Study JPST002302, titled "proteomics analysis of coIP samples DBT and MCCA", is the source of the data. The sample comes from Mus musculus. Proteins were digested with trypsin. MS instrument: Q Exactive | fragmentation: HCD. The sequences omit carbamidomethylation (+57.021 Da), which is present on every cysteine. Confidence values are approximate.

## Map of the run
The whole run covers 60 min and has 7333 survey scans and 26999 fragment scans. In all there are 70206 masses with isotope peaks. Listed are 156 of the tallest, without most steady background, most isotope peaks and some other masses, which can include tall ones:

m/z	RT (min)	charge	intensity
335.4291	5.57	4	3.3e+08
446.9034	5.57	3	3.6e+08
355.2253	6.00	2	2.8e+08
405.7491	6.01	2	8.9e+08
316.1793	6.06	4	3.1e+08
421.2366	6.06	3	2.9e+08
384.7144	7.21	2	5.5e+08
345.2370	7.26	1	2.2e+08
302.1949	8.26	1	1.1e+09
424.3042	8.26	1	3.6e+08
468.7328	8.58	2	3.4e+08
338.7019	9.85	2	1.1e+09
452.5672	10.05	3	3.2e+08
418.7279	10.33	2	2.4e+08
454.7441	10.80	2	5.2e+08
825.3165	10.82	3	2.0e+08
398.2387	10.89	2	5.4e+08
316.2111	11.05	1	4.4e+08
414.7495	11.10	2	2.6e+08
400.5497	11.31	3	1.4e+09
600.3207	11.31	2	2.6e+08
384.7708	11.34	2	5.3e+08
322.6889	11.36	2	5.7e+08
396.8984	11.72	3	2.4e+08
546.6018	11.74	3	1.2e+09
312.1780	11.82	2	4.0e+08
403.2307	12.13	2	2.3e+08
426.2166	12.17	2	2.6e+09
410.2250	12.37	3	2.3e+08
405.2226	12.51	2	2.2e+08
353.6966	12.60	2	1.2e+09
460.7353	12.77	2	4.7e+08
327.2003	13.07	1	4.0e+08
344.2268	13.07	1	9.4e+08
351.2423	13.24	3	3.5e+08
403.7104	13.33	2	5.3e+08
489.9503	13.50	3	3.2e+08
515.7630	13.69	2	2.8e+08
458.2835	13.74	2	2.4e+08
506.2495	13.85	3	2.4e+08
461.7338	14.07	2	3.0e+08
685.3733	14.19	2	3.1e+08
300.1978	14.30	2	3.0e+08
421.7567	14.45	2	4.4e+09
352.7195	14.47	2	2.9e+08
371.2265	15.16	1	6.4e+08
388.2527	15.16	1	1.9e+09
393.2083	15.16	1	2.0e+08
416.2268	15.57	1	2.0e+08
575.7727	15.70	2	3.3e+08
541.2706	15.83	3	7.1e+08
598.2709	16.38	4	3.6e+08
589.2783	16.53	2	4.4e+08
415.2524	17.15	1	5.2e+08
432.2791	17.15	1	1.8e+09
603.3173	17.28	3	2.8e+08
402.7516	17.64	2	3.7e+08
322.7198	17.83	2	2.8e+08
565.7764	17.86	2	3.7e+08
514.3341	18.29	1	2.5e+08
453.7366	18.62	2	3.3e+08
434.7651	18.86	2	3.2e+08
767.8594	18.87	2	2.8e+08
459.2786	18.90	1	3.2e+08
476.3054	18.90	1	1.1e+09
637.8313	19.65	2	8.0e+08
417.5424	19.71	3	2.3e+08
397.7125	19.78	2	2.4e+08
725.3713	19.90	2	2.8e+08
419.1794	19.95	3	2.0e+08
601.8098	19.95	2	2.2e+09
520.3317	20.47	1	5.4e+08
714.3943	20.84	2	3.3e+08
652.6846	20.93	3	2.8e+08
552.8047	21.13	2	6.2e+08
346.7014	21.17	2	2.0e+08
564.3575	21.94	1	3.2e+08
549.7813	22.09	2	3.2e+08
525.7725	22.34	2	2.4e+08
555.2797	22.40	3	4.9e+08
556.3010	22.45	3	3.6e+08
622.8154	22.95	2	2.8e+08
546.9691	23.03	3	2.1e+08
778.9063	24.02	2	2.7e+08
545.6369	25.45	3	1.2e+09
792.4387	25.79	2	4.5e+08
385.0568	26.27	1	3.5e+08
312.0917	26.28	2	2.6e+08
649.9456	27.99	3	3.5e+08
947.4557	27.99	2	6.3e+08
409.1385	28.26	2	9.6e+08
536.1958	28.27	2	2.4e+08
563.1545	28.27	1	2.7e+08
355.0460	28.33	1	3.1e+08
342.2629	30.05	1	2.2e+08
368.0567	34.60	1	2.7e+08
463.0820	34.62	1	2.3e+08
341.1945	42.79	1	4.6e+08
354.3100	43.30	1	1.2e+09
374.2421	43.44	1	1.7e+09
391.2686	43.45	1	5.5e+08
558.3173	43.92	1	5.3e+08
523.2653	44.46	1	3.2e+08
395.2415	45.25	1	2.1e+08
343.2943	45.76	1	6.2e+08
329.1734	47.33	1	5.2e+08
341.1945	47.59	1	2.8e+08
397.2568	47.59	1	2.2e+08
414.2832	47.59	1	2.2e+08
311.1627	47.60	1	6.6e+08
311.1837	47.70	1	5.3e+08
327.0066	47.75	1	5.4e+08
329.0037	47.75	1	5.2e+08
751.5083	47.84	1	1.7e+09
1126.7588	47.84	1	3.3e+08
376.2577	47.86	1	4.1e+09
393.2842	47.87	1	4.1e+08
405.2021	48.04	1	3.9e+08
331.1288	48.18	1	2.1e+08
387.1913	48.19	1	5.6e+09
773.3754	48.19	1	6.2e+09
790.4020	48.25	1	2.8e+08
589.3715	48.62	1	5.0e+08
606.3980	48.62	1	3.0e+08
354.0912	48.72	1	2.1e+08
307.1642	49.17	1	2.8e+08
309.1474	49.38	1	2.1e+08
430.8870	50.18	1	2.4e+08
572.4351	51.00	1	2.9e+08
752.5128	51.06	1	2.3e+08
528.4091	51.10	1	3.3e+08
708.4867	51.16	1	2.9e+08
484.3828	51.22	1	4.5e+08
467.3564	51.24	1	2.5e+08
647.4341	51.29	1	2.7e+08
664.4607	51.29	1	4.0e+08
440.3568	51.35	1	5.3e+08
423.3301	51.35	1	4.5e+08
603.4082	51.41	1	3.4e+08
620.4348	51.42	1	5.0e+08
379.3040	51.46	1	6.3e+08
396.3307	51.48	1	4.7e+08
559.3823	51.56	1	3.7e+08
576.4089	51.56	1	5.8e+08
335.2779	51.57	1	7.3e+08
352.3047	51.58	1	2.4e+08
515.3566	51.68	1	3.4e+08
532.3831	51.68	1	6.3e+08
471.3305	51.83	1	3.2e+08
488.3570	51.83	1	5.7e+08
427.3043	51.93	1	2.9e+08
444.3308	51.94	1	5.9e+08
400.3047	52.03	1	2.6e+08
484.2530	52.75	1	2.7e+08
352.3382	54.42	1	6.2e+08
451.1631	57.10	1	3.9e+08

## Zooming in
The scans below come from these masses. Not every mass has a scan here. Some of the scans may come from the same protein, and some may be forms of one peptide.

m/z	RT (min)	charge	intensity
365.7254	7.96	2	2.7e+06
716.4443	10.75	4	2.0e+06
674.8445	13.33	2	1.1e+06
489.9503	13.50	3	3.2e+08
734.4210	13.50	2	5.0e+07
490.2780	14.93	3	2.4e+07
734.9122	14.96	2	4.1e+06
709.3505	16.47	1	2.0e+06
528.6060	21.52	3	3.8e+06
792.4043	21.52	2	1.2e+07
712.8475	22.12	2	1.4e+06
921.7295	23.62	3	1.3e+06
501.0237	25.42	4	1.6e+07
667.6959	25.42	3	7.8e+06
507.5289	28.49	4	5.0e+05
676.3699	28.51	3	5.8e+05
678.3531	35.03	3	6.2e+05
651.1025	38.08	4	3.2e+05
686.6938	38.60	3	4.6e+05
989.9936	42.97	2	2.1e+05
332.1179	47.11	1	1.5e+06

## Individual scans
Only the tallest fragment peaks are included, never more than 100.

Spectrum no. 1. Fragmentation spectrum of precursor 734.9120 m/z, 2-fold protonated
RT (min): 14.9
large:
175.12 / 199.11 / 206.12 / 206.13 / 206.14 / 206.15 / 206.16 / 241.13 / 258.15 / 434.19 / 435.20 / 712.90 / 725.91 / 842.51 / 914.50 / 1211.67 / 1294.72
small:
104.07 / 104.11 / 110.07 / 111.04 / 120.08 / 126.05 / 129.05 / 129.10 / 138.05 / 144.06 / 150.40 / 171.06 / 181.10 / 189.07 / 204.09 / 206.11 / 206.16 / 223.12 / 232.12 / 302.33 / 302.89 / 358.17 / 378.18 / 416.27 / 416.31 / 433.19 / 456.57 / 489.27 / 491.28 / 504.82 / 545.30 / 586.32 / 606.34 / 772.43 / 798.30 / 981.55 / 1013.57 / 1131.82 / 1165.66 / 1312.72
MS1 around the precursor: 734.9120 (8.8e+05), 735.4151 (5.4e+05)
Peptide: TRPTVAAGAVGLAQ[+0.9840]R
Confidence: very high
Alternatives: n/a
From: Medium-chain specific acyl-CoA dehydrogenase, mitochondrial (Acadm, P45952)
Fragment matches: 175.12 is y1, 545.30 is y5, 772.43 is y8, 914.50 is y10, 1013.57 is y11, 1211.67 is y13, 606.34 is y13^2, 258.15 is b2, 981.55 is b11, 491.28 is b11^2, 1165.66 is b13, 1294.72 is b14, 358.17 is y3-17, 241.13 is b2-17, 725.91 is parent-18^2, 181.10 is PT-18 internal, 199.11 is PT internal

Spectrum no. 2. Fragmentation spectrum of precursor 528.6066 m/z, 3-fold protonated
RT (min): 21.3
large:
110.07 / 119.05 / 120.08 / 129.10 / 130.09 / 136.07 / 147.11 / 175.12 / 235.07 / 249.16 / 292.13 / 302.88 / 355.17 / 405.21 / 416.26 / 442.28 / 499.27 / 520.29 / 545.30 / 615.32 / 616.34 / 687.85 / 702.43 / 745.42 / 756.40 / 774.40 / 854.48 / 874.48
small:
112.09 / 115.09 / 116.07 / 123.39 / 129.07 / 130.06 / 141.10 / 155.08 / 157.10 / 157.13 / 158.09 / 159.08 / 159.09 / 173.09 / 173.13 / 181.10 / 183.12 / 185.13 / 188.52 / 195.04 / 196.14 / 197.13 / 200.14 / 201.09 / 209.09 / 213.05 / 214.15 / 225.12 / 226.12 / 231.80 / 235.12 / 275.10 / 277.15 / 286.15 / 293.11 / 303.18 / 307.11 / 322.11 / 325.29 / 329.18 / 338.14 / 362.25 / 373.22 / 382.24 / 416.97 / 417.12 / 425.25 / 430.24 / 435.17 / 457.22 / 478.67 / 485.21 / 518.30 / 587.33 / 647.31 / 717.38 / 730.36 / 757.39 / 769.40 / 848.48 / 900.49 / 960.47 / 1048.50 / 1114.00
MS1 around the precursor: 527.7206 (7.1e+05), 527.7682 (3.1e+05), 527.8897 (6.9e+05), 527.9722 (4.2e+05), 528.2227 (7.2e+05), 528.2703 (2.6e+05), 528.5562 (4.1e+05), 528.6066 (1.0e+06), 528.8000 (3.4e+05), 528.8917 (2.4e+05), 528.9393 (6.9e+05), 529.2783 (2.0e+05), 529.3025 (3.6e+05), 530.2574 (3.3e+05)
Peptide: IYQIYEGTAQ[+0.9840]IQR
Confidence: very high
Alternatives: n/a
From: Medium-chain specific acyl-CoA dehydrogenase, mitochondrial (Acadm, P45952)
Fragment matches: 175.12 is y1, 303.18 is y2, 416.26 is y3, 545.30 is y4, 616.34 is y5, 717.38 is y6, 774.40 is y7, 277.15 is b2, 405.21 is b3, 518.30 is b4, 158.09 is y1-17, 286.15 is y2-17, 756.40 is y7-18, 1048.50 is y9-18, 249.16 is a2, 112.09 is immonium R-17, 136.07 is immonium Y

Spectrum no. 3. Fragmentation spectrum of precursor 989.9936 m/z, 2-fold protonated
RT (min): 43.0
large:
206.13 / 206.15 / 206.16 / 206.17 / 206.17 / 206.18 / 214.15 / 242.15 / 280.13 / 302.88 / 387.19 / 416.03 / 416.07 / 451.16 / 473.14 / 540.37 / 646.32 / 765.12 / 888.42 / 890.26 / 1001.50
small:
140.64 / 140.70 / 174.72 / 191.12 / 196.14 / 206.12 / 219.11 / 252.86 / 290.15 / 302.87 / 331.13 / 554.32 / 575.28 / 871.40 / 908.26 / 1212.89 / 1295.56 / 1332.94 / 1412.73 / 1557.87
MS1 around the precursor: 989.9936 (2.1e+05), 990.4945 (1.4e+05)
Peptide: AFAGDIANQLATDAVQIFGG
Confidence: high
Alternatives: n/a
From: Medium-chain specific acyl-CoA dehydrogenase, mitochondrial (Acadm, P45952)
Fragment matches: 280.13 is y3, 219.11 is b2, 290.15 is b3, 575.28 is b6, 646.32 is b7, 888.42 is b9, 1001.50 is b10, 191.12 is a2

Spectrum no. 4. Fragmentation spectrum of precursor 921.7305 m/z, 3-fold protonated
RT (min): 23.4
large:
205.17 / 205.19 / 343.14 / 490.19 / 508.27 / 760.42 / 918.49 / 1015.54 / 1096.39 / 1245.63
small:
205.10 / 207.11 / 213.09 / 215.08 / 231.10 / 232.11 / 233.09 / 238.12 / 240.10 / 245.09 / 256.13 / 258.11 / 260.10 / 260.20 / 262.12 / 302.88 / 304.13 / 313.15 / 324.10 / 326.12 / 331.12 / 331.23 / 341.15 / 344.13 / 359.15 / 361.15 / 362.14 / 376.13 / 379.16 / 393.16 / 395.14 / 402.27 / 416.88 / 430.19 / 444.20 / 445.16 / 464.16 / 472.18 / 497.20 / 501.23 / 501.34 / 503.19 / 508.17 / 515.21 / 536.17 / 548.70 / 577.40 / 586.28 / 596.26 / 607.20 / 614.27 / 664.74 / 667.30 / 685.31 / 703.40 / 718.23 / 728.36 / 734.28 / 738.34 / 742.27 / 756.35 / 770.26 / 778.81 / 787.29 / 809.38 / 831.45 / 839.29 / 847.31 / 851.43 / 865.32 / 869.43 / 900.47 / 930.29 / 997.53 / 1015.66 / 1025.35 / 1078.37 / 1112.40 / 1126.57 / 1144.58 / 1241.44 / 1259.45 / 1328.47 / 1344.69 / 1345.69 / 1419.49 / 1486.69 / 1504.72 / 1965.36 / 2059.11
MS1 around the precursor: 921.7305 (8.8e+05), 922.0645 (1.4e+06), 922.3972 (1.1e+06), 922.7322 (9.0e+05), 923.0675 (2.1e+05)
Peptide: MTEQPM[+15.9949]MCAYCVTEPSAGSDVAAIK
Confidence: high
Alternatives: MTEQPMM[+15.9949]CAYCVTEPSAGSDVAAIK, very low
From: Medium-chain specific acyl-CoA dehydrogenase, mitochondrial (Acadm, P45952)
Fragment matches (first sequence): 260.20 is y2, 331.23 is y3, 402.27 is y4, 501.34 is y5, 703.40 is y7, 760.42 is y8, 831.45 is y9, 918.49 is y10, 1015.54 is y11, 508.27 is y11^2, 1144.58 is y12, 1245.63 is y13, 1344.69 is y14, 1504.72 is y15, 233.09 is b2, 362.14 is b3, 490.19 is b4, 734.28 is b6, 865.32 is b7, 1025.35 is b8, 1096.39 is b9, 1259.45 is b10, 1419.49 is b11, 900.47 is y10-18, 997.53 is y11-18, 1126.57 is y12-18, 215.08 is b2-18, 344.13 is b3-18, 472.18 is b4-18, 847.31 is b7-18, 1078.37 is b9-18, 1241.44 is b10-18, 205.10 is a2, 213.09 is TE-18 internal, 231.10 is TE internal, 232.11 is CV-28 internal, 238.12 is PSA-18 internal, 240.10 is EQ-18 internal, 245.09 is PM[+15.9949] internal, 256.13 is PSA internal, 258.11 is EQ internal, 260.10 is CV internal, 313.15 is PSAG internal, 324.10 is YC internal, 331.12 is AGSD internal, 341.15 is TEQ-18 internal, 343.14 is CVT-18 internal, 359.15 is TEQ internal, 361.15 is CVT internal, 376.13 is PM[+15.9949]M internal, 395.14 is CAY internal, 515.21 is PSAGSD internal, 536.17 is PM[+15.9949]MC internal, 607.20 is PM[+15.9949]MCA internal, 770.26 is PM[+15.9949]MCAY internal, 1345.69 is y14 iso1

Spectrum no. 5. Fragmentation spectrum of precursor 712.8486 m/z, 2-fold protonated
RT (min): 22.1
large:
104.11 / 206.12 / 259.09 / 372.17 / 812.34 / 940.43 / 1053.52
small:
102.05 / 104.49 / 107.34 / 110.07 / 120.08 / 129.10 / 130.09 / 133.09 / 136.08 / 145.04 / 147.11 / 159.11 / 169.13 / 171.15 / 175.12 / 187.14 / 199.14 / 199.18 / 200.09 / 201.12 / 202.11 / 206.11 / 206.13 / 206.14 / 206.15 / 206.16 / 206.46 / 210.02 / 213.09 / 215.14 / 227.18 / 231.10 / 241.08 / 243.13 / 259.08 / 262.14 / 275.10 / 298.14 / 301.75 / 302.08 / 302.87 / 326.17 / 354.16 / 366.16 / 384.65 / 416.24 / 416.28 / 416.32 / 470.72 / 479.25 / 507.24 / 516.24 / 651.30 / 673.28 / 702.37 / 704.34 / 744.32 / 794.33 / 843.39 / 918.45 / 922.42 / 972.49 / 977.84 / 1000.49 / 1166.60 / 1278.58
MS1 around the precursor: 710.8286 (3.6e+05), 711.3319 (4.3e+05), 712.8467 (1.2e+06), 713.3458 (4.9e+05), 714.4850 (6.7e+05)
Peptide: EEIIPVAPEYDK plus a sodium ion in place of a proton (+21.982 Da), site not determined
Confidence: high
Alternatives: n/a
From: Medium-chain specific acyl-CoA dehydrogenase, mitochondrial (Acadm, P45952)
Fragment matches: 147.11 is y1, 262.14 is y2, 673.28 is y5, 744.32 is y6, 843.39 is y7, 940.43 is y8, 470.72 is y8^2, 1053.52 is y9, 1166.60 is y10, 259.09 is b2, 372.17 is b3, 1000.49 is b9, 1278.58 is b11, 129.10 is y1-18, 130.09 is y1-17, 922.42 is y8-18, 241.08 is b2-18, 354.16 is b3-18, 102.05 is a1, 231.10 is a2, 972.49 is a9, 199.18 is II-28 internal, 215.14 is EI-28 internal, 227.18 is II internal, 243.13 is EI internal, 516.24 is PVAPE[+21.9819] internal, 136.08 is immonium Y

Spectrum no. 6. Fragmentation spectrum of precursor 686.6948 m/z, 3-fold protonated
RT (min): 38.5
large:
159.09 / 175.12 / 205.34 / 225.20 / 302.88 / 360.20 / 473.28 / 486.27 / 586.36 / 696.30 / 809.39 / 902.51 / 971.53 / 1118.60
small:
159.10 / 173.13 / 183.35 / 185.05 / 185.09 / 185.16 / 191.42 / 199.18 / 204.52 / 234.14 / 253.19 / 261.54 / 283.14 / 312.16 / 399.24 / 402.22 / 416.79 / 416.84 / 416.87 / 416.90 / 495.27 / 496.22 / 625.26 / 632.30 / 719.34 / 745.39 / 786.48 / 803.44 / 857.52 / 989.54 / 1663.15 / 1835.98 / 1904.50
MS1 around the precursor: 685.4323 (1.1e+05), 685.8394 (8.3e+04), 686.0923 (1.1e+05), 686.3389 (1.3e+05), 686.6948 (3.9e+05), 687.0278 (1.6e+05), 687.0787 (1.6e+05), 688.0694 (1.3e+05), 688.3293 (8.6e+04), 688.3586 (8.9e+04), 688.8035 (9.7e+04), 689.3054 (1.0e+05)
Peptide: [+26.0157]-LLVEHQGVSFLLAEMAM[+15.9949]K
Confidence: very low
Alternatives: [+26.0157]-LLVEHQGVSFLLAEM[+15.9949]AMK, very low
From: Medium-chain specific acyl-CoA dehydrogenase, mitochondrial (Acadm, P45952), if the peptide is right
Fragment matches (first sequence): 496.22 is y4, 625.26 is y5, 696.30 is y6, 809.39 is y7, 253.19 is b2, 803.44 is b7, 402.22 is b7^2, 902.51 is b8, 989.54 is b9, 495.27 is b9^2, 632.30 is y6-64, 745.39 is y7-64, 971.53 is b9-18, 486.27 is b9-18^2, 1118.60 is b10-18, 225.20 is a2

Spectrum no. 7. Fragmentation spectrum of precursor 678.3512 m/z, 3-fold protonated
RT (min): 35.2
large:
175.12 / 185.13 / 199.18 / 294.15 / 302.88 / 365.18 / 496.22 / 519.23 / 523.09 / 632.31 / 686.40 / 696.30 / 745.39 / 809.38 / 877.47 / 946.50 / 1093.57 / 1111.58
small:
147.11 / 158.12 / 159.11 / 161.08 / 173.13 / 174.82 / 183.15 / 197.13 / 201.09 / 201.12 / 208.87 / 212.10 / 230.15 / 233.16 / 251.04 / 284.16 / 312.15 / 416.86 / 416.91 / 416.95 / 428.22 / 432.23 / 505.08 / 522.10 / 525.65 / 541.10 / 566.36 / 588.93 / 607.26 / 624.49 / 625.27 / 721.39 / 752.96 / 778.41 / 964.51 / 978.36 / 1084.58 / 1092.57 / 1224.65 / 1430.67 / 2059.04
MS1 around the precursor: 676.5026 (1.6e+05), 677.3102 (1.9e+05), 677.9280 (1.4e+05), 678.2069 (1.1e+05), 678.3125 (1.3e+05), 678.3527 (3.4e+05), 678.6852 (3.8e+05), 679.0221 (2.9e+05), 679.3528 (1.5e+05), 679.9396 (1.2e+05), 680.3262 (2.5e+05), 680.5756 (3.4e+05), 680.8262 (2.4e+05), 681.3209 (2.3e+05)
Peptide: LLVEHQ[+0.9840]GVSFLLAEMAM[+15.9949]K
Confidence: high
Alternatives: n/a
From: Medium-chain specific acyl-CoA dehydrogenase, mitochondrial (Acadm, P45952)
Fragment matches: 147.11 is y1, 294.15 is y2, 365.18 is y3, 496.22 is y4, 625.27 is y5, 696.30 is y6, 809.38 is y7, 721.39 is b6, 778.41 is b7, 877.47 is b8, 964.51 is b9, 1111.58 is b10, 1224.65 is b11, 230.15 is y2-64, 432.23 is y4-64, 607.26 is y5-18, 632.31 is y6-64, 745.39 is y7-64, 1092.57 is y10-64, 946.50 is b9-18, 1093.57 is b10-18, 199.18 is a2

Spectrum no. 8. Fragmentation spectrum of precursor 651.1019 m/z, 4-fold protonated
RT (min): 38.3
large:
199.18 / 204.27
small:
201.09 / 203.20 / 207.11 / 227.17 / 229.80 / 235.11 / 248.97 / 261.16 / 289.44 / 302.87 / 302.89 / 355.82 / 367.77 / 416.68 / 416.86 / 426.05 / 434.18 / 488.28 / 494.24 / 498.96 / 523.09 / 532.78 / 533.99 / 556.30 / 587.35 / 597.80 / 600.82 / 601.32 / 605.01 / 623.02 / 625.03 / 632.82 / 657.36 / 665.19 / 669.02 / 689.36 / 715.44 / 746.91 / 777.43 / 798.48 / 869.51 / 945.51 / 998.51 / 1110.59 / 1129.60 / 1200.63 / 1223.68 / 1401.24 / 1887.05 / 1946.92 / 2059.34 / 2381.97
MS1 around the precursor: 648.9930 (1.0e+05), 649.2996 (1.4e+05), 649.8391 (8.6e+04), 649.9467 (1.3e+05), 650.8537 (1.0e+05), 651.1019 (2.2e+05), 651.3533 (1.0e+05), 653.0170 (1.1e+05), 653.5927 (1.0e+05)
Peptide: LLVEHQGVSFLLAEM[+15.9949]AMKVELAR isolated at M+1
Confidence: low
Alternatives: LLVEHQGVSFLLAEMAM[+15.9949]KVELAR isolated at M+1, low
From: Medium-chain specific acyl-CoA dehydrogenase, mitochondrial (Acadm, P45952)
Fragment matches (first sequence): 488.28 is y4, 587.35 is y5, 715.44 is y6, 532.78 is y9^2, 632.82 is y11^2, 689.36 is y12^2, 227.17 is b2, 777.43 is b7, 1110.59 is b10, 1223.68 is b11, 1129.60 is y10-64, 1200.63 is y11-64, 600.82 is y11-64^2, 657.36 is y12-64^2, 945.51 is b9-18, 199.18 is a2, 494.24 is VEHQ internal, 601.32 is y11-64^2 iso1

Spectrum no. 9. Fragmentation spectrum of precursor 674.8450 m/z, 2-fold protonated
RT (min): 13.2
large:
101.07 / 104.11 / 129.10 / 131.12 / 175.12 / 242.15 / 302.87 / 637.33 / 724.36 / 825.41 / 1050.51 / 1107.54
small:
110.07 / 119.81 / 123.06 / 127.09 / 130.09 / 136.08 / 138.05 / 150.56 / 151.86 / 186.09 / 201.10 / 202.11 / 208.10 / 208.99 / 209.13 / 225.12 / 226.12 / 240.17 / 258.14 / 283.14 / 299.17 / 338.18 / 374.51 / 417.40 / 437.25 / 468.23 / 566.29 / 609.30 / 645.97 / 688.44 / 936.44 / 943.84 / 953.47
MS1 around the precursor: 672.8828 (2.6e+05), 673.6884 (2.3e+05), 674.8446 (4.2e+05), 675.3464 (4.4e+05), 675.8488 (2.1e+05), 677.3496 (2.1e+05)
Peptide: LQGPQTSAEVYR
Confidence: very high
Alternatives: n/a
From: Glycerol-3-phosphate dehydrogenase 1-like protein (Gpd1l, Q3ULJ0)
Fragment matches: 175.12 is y1, 338.18 is y2, 437.25 is y3, 566.29 is y4, 637.33 is y5, 724.36 is y6, 825.41 is y7, 953.47 is y8, 1050.51 is y9, 1107.54 is y10, 242.15 is b2, 299.17 is b3, 936.44 is y8-17, 468.23 is y8-18^2, 609.30 is y11-18^2, 225.12 is b2-17, 186.09 is QG internal, 226.12 is PQ internal, 283.14 is QGP internal, 101.07 is immonium Q, 136.08 is immonium Y

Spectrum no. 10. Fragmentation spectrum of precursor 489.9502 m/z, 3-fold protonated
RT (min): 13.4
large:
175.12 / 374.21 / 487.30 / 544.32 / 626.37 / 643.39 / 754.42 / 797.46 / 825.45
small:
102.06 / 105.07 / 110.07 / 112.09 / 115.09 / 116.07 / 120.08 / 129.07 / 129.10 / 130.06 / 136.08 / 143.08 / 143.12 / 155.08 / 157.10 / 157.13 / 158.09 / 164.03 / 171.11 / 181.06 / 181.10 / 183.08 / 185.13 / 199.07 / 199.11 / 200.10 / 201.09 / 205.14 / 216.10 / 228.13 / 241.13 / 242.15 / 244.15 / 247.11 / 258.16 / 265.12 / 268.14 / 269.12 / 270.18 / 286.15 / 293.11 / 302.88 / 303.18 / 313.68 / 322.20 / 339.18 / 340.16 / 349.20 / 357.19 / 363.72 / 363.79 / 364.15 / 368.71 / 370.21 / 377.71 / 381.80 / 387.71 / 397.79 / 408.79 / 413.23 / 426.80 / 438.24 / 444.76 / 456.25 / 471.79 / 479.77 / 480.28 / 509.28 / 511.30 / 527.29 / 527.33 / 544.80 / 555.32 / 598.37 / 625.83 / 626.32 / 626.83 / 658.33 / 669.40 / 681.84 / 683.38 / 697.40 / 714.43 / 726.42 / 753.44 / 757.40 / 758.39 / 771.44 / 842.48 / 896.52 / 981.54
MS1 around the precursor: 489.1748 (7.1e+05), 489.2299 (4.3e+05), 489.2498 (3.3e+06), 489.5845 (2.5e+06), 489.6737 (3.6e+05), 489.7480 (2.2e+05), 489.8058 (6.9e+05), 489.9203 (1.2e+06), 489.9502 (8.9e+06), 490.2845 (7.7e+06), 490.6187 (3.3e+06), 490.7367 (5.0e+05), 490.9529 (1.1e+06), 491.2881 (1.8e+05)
Compared with scan 1, this peptide measures about 0.98 Da lighter. Recurring here: scan 1's b2, b11 and y1. Shifted by that mass: that scan's y5 to 544.32, y8 to 771.44.
Peptide: TRPTVAAGAVGLAQR
Confidence: very high
Alternatives: n/a
From: Medium-chain specific acyl-CoA dehydrogenase, mitochondrial (Acadm, P45952)
Fragment matches: 175.12 is y1, 303.18 is y2, 374.21 is y3, 487.30 is y4, 244.15 is y4^2, 544.32 is y5, 643.39 is y6, 322.20 is y6^2, 714.43 is y7, 771.44 is y8, 842.48 is y9, 258.16 is b2, 456.25 is b4, 555.32 is b5, 313.68 is b6^2, 697.40 is b7, 349.20 is b7^2, 754.42 is b8, 377.71 is b8^2, 825.45 is b9, 413.23 is b9^2, 981.54 is b11, 158.09 is y1-17, 286.15 is y2-17, 357.19 is y3-17, 527.29 is y5-17, 241.13 is b2-17, 438.24 is b4-18, 368.71 is b8-18^2, 527.33 is a5, 669.40 is a7, 726.42 is a8, 797.46 is a9, 115.09 is AA-28 internal, 129.07 is AG internal, 129.10 is VG-28 internal, 143.08 is AA internal, 143.12 is VA-28 internal, 157.10 is VG internal, 157.13 is LA-28 internal, 171.11 is VA internal, 181.10 is PT-18 internal, 185.13 is LA internal, 199.11 is PT internal, 200.10 is AQ internal, 228.13 is GAV internal, 242.15 is VAA internal, 270.18 is VGL internal, 370.21 is GLAQ internal, 112.09 is immonium R-17

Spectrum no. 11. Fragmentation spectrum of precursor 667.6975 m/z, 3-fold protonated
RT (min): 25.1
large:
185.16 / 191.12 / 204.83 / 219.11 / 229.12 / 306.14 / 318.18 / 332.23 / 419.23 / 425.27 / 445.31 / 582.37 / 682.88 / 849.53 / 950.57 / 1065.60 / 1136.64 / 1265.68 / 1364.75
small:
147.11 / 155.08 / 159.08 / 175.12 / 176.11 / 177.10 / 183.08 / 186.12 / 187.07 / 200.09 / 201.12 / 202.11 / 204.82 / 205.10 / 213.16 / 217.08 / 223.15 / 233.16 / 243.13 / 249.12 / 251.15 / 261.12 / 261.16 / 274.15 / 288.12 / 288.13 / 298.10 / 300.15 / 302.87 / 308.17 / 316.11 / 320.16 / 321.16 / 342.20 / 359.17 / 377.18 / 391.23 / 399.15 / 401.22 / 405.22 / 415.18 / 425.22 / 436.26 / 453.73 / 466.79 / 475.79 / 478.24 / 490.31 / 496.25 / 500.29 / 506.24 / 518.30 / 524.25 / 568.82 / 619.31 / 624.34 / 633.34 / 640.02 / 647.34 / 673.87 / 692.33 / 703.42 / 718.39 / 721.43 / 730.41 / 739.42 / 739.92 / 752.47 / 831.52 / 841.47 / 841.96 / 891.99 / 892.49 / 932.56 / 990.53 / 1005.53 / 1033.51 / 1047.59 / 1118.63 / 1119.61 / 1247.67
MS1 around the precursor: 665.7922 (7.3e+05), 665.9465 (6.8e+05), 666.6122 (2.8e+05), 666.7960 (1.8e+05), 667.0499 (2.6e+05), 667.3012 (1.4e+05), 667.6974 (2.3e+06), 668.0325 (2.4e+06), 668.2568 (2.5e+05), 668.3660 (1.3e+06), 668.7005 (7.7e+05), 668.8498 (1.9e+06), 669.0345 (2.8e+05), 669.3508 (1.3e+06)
Peptide: AFTGFIVEADTPGIHIGKK
Confidence: very high
Alternatives: n/a
From: Medium-chain specific acyl-CoA dehydrogenase, mitochondrial (Acadm, P45952)
Fragment matches: 147.11 is y1, 332.23 is y3, 445.31 is y4, 582.37 is y5, 752.47 is y7, 849.53 is y8, 425.27 is y8^2, 950.57 is y9, 475.79 is y9^2, 1065.60 is y10, 1136.64 is y11, 568.82 is y11^2, 1265.68 is y12, 633.34 is y12^2, 1364.75 is y13, 682.88 is y13^2, 739.42 is y14^2, 841.47 is y16^2, 891.99 is y17^2, 219.11 is b2, 320.16 is b3, 377.18 is b4, 524.25 is b5, 932.56 is y9-18, 466.79 is y9-18^2, 1047.59 is y10-18, 1118.63 is y11-18, 1119.61 is y11-17, 1247.67 is y12-18, 624.34 is y12-18^2, 673.87 is y13-18^2, 730.41 is y14-18^2, 359.17 is b4-18, 506.24 is b5-18, 718.39 is b7-18, 191.12 is a2, 496.25 is a5, 155.08 is PG internal, 159.08 is TG internal, 177.10 is GF-28 internal, 185.16 is IV-28 internal, 186.12 is GK internal, 187.07 is AD internal, 201.12 is VE-28 internal, 205.10 is GF internal, 213.16 is IV internal, 217.08 is DT internal, 223.15 is IH-28 internal, 229.12 is VE internal, 233.16 is FI-28 internal, 249.12 is FT internal, 251.15 is IH internal, 261.16 is FI internal, 288.12 is ADT internal, 288.13 is FTG-18 internal, 298.10 is EAD-18 internal, 300.15 is VEA internal, 306.14 is FTG internal, 308.17 is GIH internal, 316.11 is EAD internal, 318.18 is GFI internal, 342.20 is IVE internal, 405.22 is PGIH internal, 415.18 is VEAD internal, 419.23 is TGFI internal, 436.26 is HIGK internal, 518.30 is PGIHI internal, 739.92 is y14^2 iso1, 841.96 is y16^2 iso1, 892.49 is y17^2 iso1

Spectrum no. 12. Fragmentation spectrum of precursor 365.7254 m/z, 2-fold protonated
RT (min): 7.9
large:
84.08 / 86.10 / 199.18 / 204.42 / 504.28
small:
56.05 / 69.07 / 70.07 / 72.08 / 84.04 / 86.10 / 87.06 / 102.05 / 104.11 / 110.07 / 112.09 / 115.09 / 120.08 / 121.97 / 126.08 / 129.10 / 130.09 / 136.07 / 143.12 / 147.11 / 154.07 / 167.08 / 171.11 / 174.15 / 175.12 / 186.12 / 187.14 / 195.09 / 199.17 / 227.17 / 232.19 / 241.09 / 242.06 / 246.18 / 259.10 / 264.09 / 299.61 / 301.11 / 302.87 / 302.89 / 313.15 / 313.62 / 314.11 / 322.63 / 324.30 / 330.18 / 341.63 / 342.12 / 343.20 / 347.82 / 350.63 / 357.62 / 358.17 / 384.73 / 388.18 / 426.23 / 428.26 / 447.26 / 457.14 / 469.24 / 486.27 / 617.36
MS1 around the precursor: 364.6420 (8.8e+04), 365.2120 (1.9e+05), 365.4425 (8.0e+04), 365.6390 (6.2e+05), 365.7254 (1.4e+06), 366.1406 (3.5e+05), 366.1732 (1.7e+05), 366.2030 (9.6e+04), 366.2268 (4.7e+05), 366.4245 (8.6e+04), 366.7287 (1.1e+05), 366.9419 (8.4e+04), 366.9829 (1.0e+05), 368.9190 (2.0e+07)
Peptide: IIGSNVK
Confidence: moderate
Alternatives: n/a
From: Glycerol-3-phosphate dehydrogenase 1-like protein (Gpd1l, Q3ULJ0) (or a close relative), if the peptide is right
Fragment matches: 147.11 is y1, 246.18 is y2, 447.26 is y4, 504.28 is y5, 617.36 is y6, 227.17 is b2, 129.10 is y1-18, 130.09 is y1-17, 343.20 is y3-17, 486.27 is y5-18, 199.18 is a2, 143.12 is IG-28 internal, 171.11 is IG internal, 241.09 is GSN-18 internal, 259.10 is GSN internal, 358.17 is GSNV internal, 72.08 is immonium V, 84.08 is immonium K-17, 86.10 is immonium L/I, 87.06 is immonium N

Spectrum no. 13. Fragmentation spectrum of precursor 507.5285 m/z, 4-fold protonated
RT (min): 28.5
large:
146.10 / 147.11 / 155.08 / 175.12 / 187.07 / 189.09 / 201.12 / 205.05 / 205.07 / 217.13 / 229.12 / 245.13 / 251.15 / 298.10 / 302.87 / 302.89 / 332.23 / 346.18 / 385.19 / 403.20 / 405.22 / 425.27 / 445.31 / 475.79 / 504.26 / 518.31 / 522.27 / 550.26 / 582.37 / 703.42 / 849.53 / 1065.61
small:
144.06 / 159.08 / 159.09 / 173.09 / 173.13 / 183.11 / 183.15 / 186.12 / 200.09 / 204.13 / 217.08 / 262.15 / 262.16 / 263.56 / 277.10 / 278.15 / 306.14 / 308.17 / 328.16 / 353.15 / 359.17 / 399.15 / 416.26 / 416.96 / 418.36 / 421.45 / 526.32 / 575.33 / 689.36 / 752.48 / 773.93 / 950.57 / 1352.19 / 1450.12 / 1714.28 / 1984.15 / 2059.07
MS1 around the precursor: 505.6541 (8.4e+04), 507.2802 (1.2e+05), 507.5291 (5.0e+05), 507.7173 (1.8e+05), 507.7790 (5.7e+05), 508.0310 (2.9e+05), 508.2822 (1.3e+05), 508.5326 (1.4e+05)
Compared with scan 11, the neutral mass is about 26.01 Da heavier. Recurring here: scan 11's y4, y5, y7, y8, y8^2, y9, y9^2 and y10. Shifted by that mass: that scan's b2 to 245.13, b3 to 346.18, b4 to 403.20, b5 to 550.26.
Peptide: [+26.0157]-AFTGFIVEADTPGIHIGKK
Confidence: high
Alternatives: n/a
From: Medium-chain specific acyl-CoA dehydrogenase, mitochondrial (Acadm, P45952)
Fragment matches: 147.11 is y1, 332.23 is y3, 445.31 is y4, 582.37 is y5, 752.48 is y7, 849.53 is y8, 425.27 is y8^2, 950.57 is y9, 475.79 is y9^2, 1065.61 is y10, 245.13 is b2, 346.18 is b3, 403.20 is b4, 550.26 is b5, 328.16 is b3-18, 385.19 is b4-18, 217.13 is a2, 522.27 is a5, 155.08 is PG internal, 159.08 is TG internal, 186.12 is GK internal, 187.07 is AD internal, 189.09 is DT-28 internal, 201.12 is VE-28 internal, 217.08 is DT internal, 229.12 is VE internal, 251.15 is IH internal, 306.14 is FTG internal, 308.17 is GIH internal, 405.22 is PGIH internal, 518.31 is PGIHI internal, 575.33 is PGIHIG internal

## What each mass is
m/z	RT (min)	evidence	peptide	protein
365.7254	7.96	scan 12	IIGSNVK (uncertain)	Gpd1l (or a close relative), if the peptide is right
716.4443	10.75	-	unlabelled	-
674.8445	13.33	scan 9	LQGPQTSAEVYR	Gpd1l
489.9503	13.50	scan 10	TRPTVAAGAVGLAQR	Acadm
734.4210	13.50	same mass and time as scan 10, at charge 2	TRPTVAAGAVGLAQR	Acadm
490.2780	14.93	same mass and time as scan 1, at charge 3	TRPTVAAGAVGLAQ[+0.9840]R	Acadm
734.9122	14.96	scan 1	TRPTVAAGAVGLAQ[+0.9840]R	Acadm
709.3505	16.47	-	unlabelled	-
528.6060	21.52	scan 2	IYQIYEGTAQ[+0.9840]IQR	Acadm
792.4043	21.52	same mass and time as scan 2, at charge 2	IYQIYEGTAQ[+0.9840]IQR	Acadm
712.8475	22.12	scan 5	EEIIPVAPEYDK and a sodium ion in place of a proton (+21.982 Da), position not fixed by the fragments	Acadm
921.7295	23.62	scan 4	MTEQPM[+15.9949]MCAYCVTEPSAGSDVAAIK (site uncertain)	Acadm
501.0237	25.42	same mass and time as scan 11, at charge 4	AFTGFIVEADTPGIHIGKK	Acadm
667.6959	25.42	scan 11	AFTGFIVEADTPGIHIGKK	Acadm
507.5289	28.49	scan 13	[+26.0157]-AFTGFIVEADTPGIHIGKK	Acadm
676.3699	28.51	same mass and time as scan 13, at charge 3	[+26.0157]-AFTGFIVEADTPGIHIGKK	Acadm
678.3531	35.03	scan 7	LLVEHQ[+0.9840]GVSFLLAEMAM[+15.9949]K	Acadm
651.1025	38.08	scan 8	LLVEHQGVSFLLAEM[+15.9949]AMKVELAR isolated at M+1 (site uncertain)	Acadm
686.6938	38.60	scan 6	[+26.0157]-LLVEHQGVSFLLAEMAM[+15.9949]K (only a guess)	Acadm, if the peptide is right
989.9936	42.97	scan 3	AFAGDIANQLATDAVQIFGG	Acadm
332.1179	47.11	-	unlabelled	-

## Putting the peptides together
- Scans 1, 2, 3, 4, 5, 7, 8, 10, 11 and 13: 8 peptides of Medium-chain specific acyl-CoA dehydrogenase, mitochondrial (Acadm, P45952). These scans cover residues 58-69, 149-173, 218-236, 280-294, 312-334, 359-378 and 396-408 of its 421 residues. Scan 6 may belong here too.